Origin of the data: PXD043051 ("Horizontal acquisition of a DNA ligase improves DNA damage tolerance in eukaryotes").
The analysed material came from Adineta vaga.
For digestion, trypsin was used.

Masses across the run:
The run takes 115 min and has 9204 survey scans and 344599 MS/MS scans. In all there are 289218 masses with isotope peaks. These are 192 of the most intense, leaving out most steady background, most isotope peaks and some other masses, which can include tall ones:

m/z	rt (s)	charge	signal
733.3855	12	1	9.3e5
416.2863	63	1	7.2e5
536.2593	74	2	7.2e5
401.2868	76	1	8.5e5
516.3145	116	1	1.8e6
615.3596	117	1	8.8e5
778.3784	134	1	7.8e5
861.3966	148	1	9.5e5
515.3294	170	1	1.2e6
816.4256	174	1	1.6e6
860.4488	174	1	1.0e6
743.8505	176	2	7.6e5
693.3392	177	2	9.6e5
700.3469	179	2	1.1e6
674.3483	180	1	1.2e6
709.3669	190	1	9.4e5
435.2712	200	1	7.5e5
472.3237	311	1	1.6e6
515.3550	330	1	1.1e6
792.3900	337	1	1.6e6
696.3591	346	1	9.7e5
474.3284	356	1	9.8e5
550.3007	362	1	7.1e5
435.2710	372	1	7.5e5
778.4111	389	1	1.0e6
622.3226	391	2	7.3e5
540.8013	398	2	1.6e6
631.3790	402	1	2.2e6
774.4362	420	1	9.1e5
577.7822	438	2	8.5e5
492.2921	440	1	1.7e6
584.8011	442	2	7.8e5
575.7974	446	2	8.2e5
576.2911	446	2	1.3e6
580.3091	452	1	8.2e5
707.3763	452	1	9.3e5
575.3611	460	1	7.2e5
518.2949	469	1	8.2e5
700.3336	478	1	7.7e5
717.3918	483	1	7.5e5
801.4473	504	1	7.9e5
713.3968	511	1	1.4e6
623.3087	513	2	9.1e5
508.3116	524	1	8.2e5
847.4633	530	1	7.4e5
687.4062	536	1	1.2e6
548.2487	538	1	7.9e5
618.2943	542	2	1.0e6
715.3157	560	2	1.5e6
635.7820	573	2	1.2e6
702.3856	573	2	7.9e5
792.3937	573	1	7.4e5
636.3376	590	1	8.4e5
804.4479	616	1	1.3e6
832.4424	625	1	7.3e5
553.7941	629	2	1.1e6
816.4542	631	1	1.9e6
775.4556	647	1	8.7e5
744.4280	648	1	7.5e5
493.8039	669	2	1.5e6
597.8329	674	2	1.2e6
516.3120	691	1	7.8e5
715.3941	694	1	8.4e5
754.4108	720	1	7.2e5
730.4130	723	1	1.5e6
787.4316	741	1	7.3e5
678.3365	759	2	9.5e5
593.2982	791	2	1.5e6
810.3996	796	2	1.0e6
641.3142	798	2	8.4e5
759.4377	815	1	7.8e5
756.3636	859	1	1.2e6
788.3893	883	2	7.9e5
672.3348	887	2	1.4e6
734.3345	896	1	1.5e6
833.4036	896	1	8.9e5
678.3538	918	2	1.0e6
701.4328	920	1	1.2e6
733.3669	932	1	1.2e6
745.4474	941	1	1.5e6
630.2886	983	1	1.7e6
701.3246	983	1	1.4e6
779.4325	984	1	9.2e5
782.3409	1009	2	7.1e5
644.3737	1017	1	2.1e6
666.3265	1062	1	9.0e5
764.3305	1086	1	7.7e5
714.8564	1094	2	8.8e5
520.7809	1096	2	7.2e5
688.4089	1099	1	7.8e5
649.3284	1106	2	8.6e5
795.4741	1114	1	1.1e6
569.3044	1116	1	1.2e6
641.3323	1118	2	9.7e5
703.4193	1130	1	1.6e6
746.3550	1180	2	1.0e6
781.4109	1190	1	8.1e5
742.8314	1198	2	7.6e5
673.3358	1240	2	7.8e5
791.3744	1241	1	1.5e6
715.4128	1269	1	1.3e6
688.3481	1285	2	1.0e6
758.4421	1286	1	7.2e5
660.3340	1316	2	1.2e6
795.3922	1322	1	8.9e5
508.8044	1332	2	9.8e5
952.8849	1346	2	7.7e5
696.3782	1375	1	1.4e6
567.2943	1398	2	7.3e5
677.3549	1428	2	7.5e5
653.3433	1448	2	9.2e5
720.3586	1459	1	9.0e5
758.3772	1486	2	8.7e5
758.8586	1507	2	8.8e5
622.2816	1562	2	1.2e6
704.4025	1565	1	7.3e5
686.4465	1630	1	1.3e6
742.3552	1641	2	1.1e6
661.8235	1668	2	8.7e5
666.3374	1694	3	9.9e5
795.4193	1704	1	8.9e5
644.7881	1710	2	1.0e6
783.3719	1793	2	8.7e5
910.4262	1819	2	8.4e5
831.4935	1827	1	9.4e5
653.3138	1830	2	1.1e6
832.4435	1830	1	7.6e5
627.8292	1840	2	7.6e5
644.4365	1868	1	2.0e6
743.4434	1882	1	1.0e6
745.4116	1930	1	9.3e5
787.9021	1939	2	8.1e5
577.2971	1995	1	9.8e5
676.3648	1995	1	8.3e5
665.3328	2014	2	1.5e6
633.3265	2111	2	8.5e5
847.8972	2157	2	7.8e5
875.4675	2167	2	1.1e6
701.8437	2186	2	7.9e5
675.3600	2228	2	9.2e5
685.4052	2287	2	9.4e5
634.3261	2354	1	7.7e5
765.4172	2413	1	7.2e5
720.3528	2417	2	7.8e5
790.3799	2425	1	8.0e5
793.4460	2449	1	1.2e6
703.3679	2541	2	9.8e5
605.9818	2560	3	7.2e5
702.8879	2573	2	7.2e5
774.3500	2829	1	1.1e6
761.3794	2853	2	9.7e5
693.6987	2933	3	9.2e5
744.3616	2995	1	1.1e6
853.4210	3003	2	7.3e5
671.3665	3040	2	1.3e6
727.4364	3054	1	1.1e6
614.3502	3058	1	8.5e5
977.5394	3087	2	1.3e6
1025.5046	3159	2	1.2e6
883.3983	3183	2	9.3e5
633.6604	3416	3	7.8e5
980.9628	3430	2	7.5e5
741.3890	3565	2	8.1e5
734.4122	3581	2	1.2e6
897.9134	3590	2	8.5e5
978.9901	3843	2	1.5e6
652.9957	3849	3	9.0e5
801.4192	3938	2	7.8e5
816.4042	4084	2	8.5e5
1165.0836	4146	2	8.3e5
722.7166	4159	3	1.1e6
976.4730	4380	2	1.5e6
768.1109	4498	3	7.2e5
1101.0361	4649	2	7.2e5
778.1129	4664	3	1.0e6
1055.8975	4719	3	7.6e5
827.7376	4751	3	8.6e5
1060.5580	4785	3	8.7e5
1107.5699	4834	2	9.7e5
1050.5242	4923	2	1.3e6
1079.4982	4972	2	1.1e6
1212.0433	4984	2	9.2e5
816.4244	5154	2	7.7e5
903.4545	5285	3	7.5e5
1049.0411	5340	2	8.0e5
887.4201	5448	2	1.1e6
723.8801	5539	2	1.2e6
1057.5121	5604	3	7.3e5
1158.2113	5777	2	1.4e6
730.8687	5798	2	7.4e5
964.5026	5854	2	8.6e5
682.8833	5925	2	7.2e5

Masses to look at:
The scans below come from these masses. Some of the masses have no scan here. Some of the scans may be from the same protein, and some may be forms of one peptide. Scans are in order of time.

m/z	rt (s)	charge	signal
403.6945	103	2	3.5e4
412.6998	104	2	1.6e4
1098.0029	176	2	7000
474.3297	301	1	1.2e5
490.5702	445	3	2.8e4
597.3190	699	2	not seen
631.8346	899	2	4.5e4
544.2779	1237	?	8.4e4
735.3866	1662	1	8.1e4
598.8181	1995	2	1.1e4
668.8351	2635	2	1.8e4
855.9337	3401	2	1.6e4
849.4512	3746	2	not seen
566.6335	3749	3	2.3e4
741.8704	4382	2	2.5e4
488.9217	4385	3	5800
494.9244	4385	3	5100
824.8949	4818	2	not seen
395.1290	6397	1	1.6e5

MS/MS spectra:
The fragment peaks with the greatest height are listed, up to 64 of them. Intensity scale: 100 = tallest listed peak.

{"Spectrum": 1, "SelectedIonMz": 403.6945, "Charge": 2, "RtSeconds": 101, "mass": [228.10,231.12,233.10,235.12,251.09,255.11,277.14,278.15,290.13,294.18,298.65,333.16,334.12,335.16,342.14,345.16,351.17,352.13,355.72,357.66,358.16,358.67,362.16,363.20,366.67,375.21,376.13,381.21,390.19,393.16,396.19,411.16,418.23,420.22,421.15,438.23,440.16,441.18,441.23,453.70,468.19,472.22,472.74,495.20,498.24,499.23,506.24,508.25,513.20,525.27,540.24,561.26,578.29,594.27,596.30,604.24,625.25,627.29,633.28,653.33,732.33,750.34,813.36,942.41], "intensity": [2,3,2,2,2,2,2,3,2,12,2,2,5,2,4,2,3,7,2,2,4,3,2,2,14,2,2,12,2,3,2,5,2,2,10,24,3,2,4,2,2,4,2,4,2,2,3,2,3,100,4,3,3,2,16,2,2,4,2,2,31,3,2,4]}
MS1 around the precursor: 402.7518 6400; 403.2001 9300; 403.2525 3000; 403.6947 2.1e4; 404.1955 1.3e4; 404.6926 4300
What each peak is: no assignments
Best match: no reliable match

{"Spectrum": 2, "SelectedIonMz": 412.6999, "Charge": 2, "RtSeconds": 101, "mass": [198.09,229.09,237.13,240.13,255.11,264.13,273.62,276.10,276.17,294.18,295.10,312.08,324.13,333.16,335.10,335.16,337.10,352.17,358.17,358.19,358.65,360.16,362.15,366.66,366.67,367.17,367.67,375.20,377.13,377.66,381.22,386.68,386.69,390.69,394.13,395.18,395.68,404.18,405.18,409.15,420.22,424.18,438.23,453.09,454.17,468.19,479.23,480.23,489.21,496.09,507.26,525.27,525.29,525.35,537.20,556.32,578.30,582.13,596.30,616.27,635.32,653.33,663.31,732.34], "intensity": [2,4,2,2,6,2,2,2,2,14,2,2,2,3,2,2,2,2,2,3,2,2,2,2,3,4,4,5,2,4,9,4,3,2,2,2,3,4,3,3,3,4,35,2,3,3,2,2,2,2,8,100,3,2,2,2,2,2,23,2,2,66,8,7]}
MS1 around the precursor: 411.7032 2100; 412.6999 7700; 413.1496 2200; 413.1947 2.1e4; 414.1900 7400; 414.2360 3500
What each peak is: y2 +FK = 294.18, y3 +S = 381.22, y4 +G = 438.23, y5 +S = 525.27, y6 +A = 596.30, y7 +G = 653.33, b3 +GNG = 229.09, y2-18 = 276.17, y4-18 = 420.22, y5-18 = 507.26, y7-18 = 635.32, precursor-17^2 = 404.18
Best match: GNGASGSFK (99%)
Protein: H15 domain-containing protein (EDS130_LOCUS29815, A0A815CQ70, Adineta ricciae)

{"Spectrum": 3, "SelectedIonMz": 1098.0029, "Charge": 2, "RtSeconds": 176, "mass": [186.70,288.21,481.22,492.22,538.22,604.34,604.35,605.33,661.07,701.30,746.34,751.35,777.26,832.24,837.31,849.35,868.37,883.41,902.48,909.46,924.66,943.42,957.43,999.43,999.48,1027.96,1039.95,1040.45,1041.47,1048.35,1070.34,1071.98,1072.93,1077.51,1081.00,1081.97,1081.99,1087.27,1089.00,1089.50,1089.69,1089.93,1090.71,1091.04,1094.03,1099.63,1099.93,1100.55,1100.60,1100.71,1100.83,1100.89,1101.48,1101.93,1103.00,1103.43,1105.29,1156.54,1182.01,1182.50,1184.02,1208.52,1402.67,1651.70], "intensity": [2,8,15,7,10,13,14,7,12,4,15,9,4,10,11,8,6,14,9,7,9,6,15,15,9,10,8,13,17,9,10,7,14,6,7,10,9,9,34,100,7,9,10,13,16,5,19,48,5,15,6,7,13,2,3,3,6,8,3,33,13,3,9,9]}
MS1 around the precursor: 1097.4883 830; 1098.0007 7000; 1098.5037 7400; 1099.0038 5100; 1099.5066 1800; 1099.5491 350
What each peak is: no assignments
Best match: no peptide assigned

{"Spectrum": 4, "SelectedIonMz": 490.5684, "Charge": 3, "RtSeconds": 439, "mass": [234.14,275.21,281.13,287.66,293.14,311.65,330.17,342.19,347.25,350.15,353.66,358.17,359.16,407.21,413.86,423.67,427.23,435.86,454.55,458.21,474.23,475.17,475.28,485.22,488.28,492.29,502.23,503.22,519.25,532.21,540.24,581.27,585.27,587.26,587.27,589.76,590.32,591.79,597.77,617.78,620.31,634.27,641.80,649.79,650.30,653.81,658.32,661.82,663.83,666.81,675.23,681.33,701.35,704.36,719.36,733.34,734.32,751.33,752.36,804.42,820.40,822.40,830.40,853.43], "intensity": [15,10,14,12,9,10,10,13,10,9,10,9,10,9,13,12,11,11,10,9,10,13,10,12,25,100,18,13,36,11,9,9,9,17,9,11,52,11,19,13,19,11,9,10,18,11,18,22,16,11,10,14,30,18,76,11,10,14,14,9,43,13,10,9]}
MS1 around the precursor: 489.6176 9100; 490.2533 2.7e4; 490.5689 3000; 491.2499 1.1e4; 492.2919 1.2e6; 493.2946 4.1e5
What each peak is: no assignments
Best match: no peptide assigned

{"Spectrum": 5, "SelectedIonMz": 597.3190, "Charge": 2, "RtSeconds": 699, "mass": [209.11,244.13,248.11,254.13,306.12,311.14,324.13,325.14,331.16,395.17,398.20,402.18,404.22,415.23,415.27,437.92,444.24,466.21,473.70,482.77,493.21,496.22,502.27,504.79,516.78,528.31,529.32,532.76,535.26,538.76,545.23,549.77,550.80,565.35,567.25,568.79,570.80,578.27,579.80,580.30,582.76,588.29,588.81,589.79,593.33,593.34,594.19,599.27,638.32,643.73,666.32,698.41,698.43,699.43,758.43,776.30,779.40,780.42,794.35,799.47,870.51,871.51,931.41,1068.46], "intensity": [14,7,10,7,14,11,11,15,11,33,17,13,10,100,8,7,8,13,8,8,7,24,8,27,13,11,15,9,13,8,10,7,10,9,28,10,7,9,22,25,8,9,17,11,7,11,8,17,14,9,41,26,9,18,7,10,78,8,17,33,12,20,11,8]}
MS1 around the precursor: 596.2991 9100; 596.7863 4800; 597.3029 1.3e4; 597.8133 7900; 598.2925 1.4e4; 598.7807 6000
What each peak is: y4 = 415.23, y5 +L = 528.31, y7 +AV = 698.43, b5 = 496.22, b6 +A = 567.25, b7 +V = 666.32, b8 +L = 779.40, y4-17 = 398.20, a7 = 638.32, precursor-17^2 = 588.81
Best match: SEHAAAVLPNGK (90%)
Protein: Uncharacterized protein (EDS130_LOCUS37274, A0A814AAX8, Adineta ricciae)

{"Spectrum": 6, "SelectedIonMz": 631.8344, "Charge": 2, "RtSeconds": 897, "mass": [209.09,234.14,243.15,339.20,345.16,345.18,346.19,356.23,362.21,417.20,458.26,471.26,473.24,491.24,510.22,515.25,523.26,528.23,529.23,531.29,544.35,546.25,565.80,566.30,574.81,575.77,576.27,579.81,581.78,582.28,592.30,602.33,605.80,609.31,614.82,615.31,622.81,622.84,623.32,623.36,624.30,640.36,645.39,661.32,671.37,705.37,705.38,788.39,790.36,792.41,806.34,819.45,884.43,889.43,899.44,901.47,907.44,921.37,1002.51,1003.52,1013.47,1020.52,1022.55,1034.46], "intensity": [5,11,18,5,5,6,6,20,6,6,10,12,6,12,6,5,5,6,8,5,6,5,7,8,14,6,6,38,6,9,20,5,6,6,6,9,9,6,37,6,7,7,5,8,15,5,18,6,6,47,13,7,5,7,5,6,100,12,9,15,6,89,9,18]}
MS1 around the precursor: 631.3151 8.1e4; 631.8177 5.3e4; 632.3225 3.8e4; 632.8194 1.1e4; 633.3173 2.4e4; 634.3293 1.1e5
What each peak is: y5 = 592.30, y6 +L = 705.38, y7 +S = 792.41, y8 +D = 907.44, y9 +L = 1020.52, y10^2 +K = 574.81, b2 +NK = 243.15, b3 +L = 356.23, b4 +D = 471.26, b6 +SL = 671.37, y8-18 = 889.43, y10-18^2 = 565.80, y10-17^2 = 566.30, b3-17 = 339.20, precursor-18^2 = 622.84, precursor-17^2 = 623.32
Best match: NKLDSLSPFEL (99%)
Protein: Aminotransferase class I/classII large domain-containing protein (EDS130_LOCUS31010, A0A815E9W4, Adineta ricciae)

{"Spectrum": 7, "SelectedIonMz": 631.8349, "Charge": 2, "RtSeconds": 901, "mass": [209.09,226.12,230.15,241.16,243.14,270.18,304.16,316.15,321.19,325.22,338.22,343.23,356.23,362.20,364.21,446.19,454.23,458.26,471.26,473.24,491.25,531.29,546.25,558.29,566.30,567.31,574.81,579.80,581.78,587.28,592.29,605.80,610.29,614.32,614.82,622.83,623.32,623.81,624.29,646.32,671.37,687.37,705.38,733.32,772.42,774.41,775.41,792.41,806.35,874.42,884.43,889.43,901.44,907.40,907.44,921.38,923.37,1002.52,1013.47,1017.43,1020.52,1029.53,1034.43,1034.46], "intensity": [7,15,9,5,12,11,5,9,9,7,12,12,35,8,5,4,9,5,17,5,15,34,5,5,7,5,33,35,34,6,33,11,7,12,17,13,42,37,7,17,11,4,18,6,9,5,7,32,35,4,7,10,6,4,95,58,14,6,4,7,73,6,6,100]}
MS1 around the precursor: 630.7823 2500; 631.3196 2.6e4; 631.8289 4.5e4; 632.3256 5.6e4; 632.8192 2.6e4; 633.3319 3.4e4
The same precursor as scan 6 and at about the same time. Recurring here: scan 6's b4, b6, y5, y6, y7, y8, y9 and y10^2.
What each peak is: y5 = 592.29, y6 +L = 705.38, y7 +S = 792.41, y8 +D = 907.44, y9 +L = 1020.52, y10^2 +K = 574.81, b2 +NK = 243.14, b3 +L = 356.23, b4 +D = 471.26, b5 +S = 558.29, b6 +L = 671.37, b9 +SPF = 1002.52, y6-18 = 687.37, y7-18 = 774.41, y8-18 = 889.43, y10-17^2 = 566.30, b2-17 = 226.12, b3-18 = 338.22, b4-17 = 454.23, precursor-18^2 = 622.83, precursor-17^2 = 623.32, int LDS = 316.15
Best match: NKLDSLSPFEL (99%)
Protein: Aminotransferase class I/classII large domain-containing protein (EDS130_LOCUS31010, A0A815E9W4, Adineta ricciae)

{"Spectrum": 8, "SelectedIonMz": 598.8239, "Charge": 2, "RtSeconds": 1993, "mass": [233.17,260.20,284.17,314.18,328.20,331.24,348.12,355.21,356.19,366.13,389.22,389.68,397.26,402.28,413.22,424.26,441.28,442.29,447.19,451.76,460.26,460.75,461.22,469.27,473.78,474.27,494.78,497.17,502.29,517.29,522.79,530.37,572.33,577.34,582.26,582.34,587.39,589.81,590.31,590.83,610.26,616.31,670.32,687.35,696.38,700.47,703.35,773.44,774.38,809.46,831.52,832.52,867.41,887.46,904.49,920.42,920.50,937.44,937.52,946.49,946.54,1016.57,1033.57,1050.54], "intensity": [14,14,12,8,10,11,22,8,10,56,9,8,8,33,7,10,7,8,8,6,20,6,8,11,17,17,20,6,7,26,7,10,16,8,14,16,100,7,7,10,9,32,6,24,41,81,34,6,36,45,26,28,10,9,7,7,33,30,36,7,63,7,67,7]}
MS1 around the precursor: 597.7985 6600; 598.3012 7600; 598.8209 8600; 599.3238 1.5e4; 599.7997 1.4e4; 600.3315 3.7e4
What each peak is: y2 +LK = 260.20, y3 +A = 331.24, y4 +A = 402.28, y5 +K(+57.02) = 587.39, y6 +I = 700.47, y7 +M = 831.52, y8 +D = 946.54, y8^2 = 473.78, y9 +S = 1033.57, y9^2 = 517.29, b3 +YSD = 366.13, b4 +M = 497.17, b5 +I = 610.26, b8 +K(+57.02)AA = 937.44, b9 +L = 1050.54, b3-18 = 348.12, b6-17^2 = 389.68, b8-17 = 920.42, a5 = 582.26, precursor-18^2 = 589.81, precursor-17^2 = 590.31, int K(+57.02)AA = 328.20, int IK(+57.02)AA = 441.28, int SDMI = 447.19, y7 isotope = 832.52
Best match: YSDMIK(+57.02)AALK (90%)
Protein: H15 domain-containing protein (EDS130_LOCUS29815, A0A815CQ70, Adineta ricciae)

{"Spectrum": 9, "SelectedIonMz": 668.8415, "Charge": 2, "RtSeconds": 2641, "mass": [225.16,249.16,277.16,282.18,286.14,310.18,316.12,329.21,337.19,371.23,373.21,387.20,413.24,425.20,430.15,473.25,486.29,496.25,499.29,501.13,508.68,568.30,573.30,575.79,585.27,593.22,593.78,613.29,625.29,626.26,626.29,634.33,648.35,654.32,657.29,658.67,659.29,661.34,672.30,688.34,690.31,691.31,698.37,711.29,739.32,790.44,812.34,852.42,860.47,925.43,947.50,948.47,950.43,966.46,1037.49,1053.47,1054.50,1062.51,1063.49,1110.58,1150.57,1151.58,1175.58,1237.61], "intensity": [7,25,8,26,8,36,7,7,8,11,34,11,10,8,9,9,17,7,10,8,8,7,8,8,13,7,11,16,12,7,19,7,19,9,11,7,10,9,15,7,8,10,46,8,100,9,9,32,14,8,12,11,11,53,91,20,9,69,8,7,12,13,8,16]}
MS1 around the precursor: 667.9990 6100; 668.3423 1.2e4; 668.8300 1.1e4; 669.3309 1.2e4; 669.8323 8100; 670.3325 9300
What each peak is: y2 +YK = 310.18, y3 +D = 425.20, y4 +A = 496.25, y5 +E = 625.29, y6 +N = 739.32, y7 +L = 852.42, y8 +N = 966.46, y9 +A = 1037.49, y10 +L = 1150.57, y10^2 = 575.79, y11 +S = 1237.61, b4 = 371.23, b3-18 = 282.18, int EAD = 316.12, y10 isotope = 1151.58
Best match: VSLANLNEADYK (99%)
Protein: Aminotransferase class I/classII large domain-containing protein (EDS130_LOCUS31010, A0A815E9W4, Adineta ricciae)

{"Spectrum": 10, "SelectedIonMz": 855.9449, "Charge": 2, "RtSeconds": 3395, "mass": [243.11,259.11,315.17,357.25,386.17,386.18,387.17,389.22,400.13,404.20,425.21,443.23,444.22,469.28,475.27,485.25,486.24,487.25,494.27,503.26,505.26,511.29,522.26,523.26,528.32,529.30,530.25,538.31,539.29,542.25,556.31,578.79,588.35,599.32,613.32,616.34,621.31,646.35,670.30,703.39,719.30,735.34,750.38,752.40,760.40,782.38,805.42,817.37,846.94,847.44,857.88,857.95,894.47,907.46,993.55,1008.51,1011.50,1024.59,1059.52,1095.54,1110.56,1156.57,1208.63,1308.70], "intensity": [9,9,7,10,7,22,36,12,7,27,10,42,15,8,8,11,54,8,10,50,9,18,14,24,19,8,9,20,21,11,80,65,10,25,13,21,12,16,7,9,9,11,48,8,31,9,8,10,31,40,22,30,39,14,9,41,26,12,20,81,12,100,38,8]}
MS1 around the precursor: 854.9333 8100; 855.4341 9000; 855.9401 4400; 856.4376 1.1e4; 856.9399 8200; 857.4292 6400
What each peak is: y6 = 646.35, y7 +N = 760.40, y8 +F = 907.46, y9 +T = 1008.51, y10 +S = 1095.54, y11 +I = 1208.63, b3 +QFQ = 404.20, b4 +V = 503.26, b5 +I = 616.34, b2-17 = 259.11, b3-18 = 386.18, b3-17 = 387.17, b4-18 = 485.25, b4-17 = 486.24, b5-17 = 599.32, a4 = 475.27, a5 = 588.35, precursor-18^2 = 846.94, precursor-18^2 isotope = 847.44
Best match: QFQVISTFNSGNQLK (99%)
Protein: NAD(P)(+)--arginine ADP-ribosyltransferase (EDS130_LOCUS40857, A0A815R4X2, Adineta ricciae)

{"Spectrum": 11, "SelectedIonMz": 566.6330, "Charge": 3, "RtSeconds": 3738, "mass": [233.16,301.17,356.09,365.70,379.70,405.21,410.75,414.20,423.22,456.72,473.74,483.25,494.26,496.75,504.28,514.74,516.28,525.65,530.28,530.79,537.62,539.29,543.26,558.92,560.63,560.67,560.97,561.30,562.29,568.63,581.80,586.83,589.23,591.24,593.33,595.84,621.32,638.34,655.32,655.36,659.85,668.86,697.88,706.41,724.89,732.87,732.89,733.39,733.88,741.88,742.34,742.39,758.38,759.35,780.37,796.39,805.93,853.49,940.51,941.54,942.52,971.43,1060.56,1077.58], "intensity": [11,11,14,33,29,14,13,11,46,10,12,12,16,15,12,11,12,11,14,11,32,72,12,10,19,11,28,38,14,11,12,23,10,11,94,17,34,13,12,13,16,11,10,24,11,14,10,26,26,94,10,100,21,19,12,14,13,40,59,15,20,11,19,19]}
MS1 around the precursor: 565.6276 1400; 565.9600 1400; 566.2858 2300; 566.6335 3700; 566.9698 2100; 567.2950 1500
What each peak is: y3 +FEK = 423.22, y5 +GL = 593.33, y6 +I = 706.41, y7 +F = 853.49, y8 +S = 940.51, y9 +H = 1077.58, y9^2 = 539.29, y10^2 +I = 595.84, y12^2 +EY = 741.88, y13^2 +K = 805.93, y13^3 = 537.62, b5 = 621.32, b6 +H = 758.38, b6^2 = 379.70, b8^2 +SF = 496.75, b10^2 +IG = 581.80, b11^2 +L = 638.34, y3-18 = 405.21, y9-17 = 1060.56, y9-18^2 = 530.28, y10-18^2 = 586.83, y11-17^2 = 668.86, y12-18^2 = 732.89, b7-18^2 = 414.20, precursor-18^3 = 560.63, precursor-17^3 = 560.97, int EYIH = 543.26, precursor-17^3 isotope = 561.30, y12^2 isotope = 742.39
Best match: SKEYIHSFIGLFEK (99%)
Protein: choline-phosphate cytidylyltransferase (BJG266_LOCUS11764, A0A814BD75, Adineta steineri)

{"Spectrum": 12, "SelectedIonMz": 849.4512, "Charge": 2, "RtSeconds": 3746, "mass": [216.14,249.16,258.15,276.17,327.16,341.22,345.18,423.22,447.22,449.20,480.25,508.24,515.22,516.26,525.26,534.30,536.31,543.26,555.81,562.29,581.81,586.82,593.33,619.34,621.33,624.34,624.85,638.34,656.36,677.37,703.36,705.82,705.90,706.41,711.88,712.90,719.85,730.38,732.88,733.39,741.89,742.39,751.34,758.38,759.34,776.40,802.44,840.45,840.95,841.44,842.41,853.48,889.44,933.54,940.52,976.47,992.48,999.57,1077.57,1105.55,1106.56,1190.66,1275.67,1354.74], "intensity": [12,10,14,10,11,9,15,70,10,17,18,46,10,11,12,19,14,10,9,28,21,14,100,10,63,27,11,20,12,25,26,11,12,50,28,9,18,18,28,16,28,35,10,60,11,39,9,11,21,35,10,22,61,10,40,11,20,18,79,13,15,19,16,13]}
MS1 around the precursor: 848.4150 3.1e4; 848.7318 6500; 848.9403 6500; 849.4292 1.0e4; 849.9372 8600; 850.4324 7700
The same neutral mass as scan 11, at another charge and at about the same time. Shared peaks include scan 11's b11^2, y3, y5, y6, y7, y8, y9 and y12^2.
What each peak is: y3 +FEK = 423.22, y4 +L = 536.31, y5 +G = 593.33, y6 +I = 706.41, y7 +F = 853.48, y8 +S = 940.52, y9 +H = 1077.57, y10 +I = 1190.66, y11^2 +Y = 677.37, y12^2 +E = 741.89, b3 +SKE = 345.18, b4 +Y = 508.24, b5 +I = 621.33, b6 +H = 758.38, b8 +SF = 992.48, b9 +I = 1105.55, b10^2 +G = 581.81, b11 +L = 1275.67, b11^2 = 638.34, b12^2 +F = 711.88, b13^2 +E = 776.40, y2-18 = 258.15, y12-18^2 = 732.88, b3-18 = 327.16, b12-17^2 = 703.36, precursor-18^2 = 840.45, precursor-17^2 = 840.95, int GLFE = 447.22, int KEYI = 534.30, y12^2 isotope = 742.39, b9 isotope = 1106.56
Best match: SKEYIHSFIGLFEK (99%)
Protein: choline-phosphate cytidylyltransferase (BJG266_LOCUS11764, A0A814BD75, Adineta steineri)

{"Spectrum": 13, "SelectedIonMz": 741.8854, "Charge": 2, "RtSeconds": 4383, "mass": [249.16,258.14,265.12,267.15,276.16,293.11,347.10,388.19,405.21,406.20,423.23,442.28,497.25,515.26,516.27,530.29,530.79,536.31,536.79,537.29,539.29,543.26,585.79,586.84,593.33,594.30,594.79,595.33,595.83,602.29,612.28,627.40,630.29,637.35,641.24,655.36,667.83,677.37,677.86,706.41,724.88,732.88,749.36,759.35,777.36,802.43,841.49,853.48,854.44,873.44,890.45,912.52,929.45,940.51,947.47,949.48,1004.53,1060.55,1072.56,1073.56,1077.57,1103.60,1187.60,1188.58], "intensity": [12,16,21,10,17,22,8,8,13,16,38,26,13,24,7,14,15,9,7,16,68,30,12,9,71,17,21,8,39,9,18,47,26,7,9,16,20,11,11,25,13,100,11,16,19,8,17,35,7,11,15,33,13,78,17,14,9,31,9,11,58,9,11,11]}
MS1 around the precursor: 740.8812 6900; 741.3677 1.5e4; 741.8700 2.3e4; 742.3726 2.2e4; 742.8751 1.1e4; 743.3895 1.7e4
Relative to scan 11, the neutral mass is about 215.12 Da lighter. The peaks in common include that scan's y3, y5, y6, y7, y8, y9, y9^2 and y10^2. Moved by the same mass: scan 11's b5 to 406.20 (b3 here), b6 to 543.26 (b4 here).
What each peak is: y2 +EK = 276.16, y3 +F = 423.23, y4 +L = 536.31, y5 +G = 593.33, y6 +I = 706.41, y7 +F = 853.48, y8 +S = 940.51, y9 +H = 1077.57, y9^2 = 539.29, y10^2 +I = 595.83, y11^2 +Y = 677.37, b2 +EY = 293.11, b3 +I = 406.20, b4 +H = 543.26, b5 +S = 630.29, b6 +F = 777.36, b7 +I = 890.45, b8 +G = 947.47, b9 +L = 1060.55, y2-18 = 258.14, y3-18 = 405.21, y9-18^2 = 530.29, b3-18 = 388.19, b5-18 = 612.28, b6-18 = 759.35, b8-18 = 929.45, a2 = 265.12, a5 = 602.29, a6 = 749.36, precursor-18^2 = 732.88, y9-18^2 isotope = 530.79
Best match: EYIHSFIGLFEK (99%)
Protein: choline-phosphate cytidylyltransferase (BJG266_LOCUS11764, A0A814BD75, Adineta steineri)

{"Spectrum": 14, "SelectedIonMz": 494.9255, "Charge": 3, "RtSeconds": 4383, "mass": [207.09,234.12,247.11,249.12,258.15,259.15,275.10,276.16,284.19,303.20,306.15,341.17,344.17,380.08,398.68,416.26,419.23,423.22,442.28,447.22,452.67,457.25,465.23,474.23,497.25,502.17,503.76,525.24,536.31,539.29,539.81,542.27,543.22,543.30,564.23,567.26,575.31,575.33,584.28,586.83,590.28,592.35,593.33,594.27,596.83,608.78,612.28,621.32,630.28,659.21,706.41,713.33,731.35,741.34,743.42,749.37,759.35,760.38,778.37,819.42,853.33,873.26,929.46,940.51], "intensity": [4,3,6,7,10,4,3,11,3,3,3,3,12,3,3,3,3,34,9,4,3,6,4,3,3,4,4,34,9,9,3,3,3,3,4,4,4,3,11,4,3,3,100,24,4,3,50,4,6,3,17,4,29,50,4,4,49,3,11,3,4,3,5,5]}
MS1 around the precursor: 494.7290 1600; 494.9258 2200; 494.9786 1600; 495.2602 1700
Same neutral mass as scan 13, in a different charge state and at about the same time. Recurring here: scan 13's b5, y2, y3, y4, y5, y6, y8 and y9^2.
What each peak is: y2 +EK = 276.16, y3 +F = 423.22, y4 +L = 536.31, y5 +G = 593.33, y6 +I = 706.41, y8 +SF = 940.51, y9^2 +H = 539.29, b5 = 630.28, b8^2 +FIG = 474.23, y2-18 = 258.15, y5-18 = 575.31, y10-18^2 = 586.83, b2-18 = 275.10, b4-18 = 525.24, b5-18 = 612.28, b6-18 = 759.35, b8-18 = 929.46, b8-18^2 = 465.23, int GLFE = 447.22
Best match: EYIHSFIGLFEK (99%)
Protein: choline-phosphate cytidylyltransferase (BJG266_LOCUS11764, A0A814BD75, Adineta steineri)

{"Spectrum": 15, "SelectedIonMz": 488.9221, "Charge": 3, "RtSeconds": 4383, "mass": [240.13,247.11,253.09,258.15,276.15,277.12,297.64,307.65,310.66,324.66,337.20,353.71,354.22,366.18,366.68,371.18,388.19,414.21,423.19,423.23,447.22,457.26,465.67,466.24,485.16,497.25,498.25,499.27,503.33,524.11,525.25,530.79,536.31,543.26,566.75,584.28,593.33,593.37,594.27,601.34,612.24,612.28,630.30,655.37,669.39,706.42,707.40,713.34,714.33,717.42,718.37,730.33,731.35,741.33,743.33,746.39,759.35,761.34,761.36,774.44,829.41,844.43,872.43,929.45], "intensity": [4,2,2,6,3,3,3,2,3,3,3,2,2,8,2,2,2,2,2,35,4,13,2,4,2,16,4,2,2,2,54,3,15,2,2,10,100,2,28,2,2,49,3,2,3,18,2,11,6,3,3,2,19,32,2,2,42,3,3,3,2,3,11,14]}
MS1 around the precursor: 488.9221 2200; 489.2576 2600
What each peak is: no assignments
Best match: unidentified

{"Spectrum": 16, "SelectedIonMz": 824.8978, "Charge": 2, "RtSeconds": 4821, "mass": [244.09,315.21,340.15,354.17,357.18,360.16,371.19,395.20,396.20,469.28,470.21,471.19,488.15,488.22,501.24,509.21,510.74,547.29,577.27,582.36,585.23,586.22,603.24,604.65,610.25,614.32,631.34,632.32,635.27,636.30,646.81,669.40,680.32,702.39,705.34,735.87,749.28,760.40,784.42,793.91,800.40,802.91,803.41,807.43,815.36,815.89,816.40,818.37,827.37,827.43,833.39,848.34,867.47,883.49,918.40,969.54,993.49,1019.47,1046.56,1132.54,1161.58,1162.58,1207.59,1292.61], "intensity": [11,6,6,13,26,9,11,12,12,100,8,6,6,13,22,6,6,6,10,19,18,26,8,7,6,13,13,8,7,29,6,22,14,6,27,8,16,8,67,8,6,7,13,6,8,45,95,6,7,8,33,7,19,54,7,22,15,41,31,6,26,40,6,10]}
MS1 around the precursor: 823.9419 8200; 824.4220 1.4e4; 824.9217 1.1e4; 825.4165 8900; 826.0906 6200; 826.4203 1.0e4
What each peak is: y3 +APK = 315.21, y5 +PG = 469.28, y6 +L = 582.36, y7 +S = 669.40, y8 +D = 784.42, y9 +V = 883.49, y10 +Y = 1046.56, y11 +D = 1161.58, y12 +M = 1292.61, y12^2 = 646.81, b2 +QD = 244.09, b3 +L = 357.18, b4 +M = 488.22, b5 +D = 603.24, b3-17 = 340.15, b4-18 = 470.21, b4-17 = 471.19, b5-18 = 585.23, b5-17 = 586.22, b6-17 = 749.28, b7-17 = 848.34, precursor-18^2 = 815.89, precursor-17^2 = 816.40, int DLM = 360.16
Best match: QDLMDYVDSLPGAPK (99%)
Protein: Fibronectin type-III domain-containing protein (EDS130_LOCUS36390, A0A815LQQ8, Adineta ricciae)

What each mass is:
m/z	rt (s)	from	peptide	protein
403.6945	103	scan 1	unlabelled	-
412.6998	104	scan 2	GNGASGSFK	H15 domain-containing protein (A0A815CQ70)
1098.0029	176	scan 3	unlabelled	-
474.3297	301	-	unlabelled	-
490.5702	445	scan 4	unlabelled	-
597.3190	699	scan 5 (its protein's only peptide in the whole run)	SEHAAAVLPNGK	Uncharacterized protein (A0A814AAX8) (rests on one peptide)
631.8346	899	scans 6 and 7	NKLDSLSPFEL	Aminotransferase class I/classII large domain-containing protein (A0A815E9W4)
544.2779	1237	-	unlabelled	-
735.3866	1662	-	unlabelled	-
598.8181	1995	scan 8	YSDMIK(+57.02)AALK	H15 domain-containing protein (A0A815CQ70)
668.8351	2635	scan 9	VSLANLNEADYK	Aminotransferase class I/classII large domain-containing protein (A0A815E9W4)
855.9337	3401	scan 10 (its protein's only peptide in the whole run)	QFQVISTFNSGNQLK	NAD(P)(+)--arginine ADP-ribosyltransferase (A0A815R4X2) (rests on one peptide)
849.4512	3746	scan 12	SKEYIHSFIGLFEK	choline-phosphate cytidylyltransferase (A0A814BD75)
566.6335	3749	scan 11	SKEYIHSFIGLFEK	choline-phosphate cytidylyltransferase (A0A814BD75)
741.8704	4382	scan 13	EYIHSFIGLFEK	choline-phosphate cytidylyltransferase (A0A814BD75)
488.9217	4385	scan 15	unlabelled	-
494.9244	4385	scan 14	EYIHSFIGLFEK	choline-phosphate cytidylyltransferase (A0A814BD75)
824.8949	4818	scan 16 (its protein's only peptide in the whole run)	QDLMDYVDSLPGAPK	Fibronectin type-III domain-containing protein (A0A815LQQ8) (rests on one peptide)
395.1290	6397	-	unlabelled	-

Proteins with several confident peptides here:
- Scans 2 and 8: 2 peptides of H15 domain-containing protein (EDS130_LOCUS29815, A0A815CQ70, Adineta ricciae). These scans cover residues 67-76 and 126-134 of its 295 residues.
- Scans 6, 7 and 9: 2 peptides of Aminotransferase class I/classII large domain-containing protein (EDS130_LOCUS31010, A0A815E9W4, Adineta ricciae). These scans cover residues 2-12 and 501-512 of its 608 residues.
- Scans 11, 12, 13 and 14: 2 peptides of choline-phosphate cytidylyltransferase (BJG266_LOCUS11764, A0A814BD75, Adineta steineri). These scans cover residues 297-310 of its 364 residues.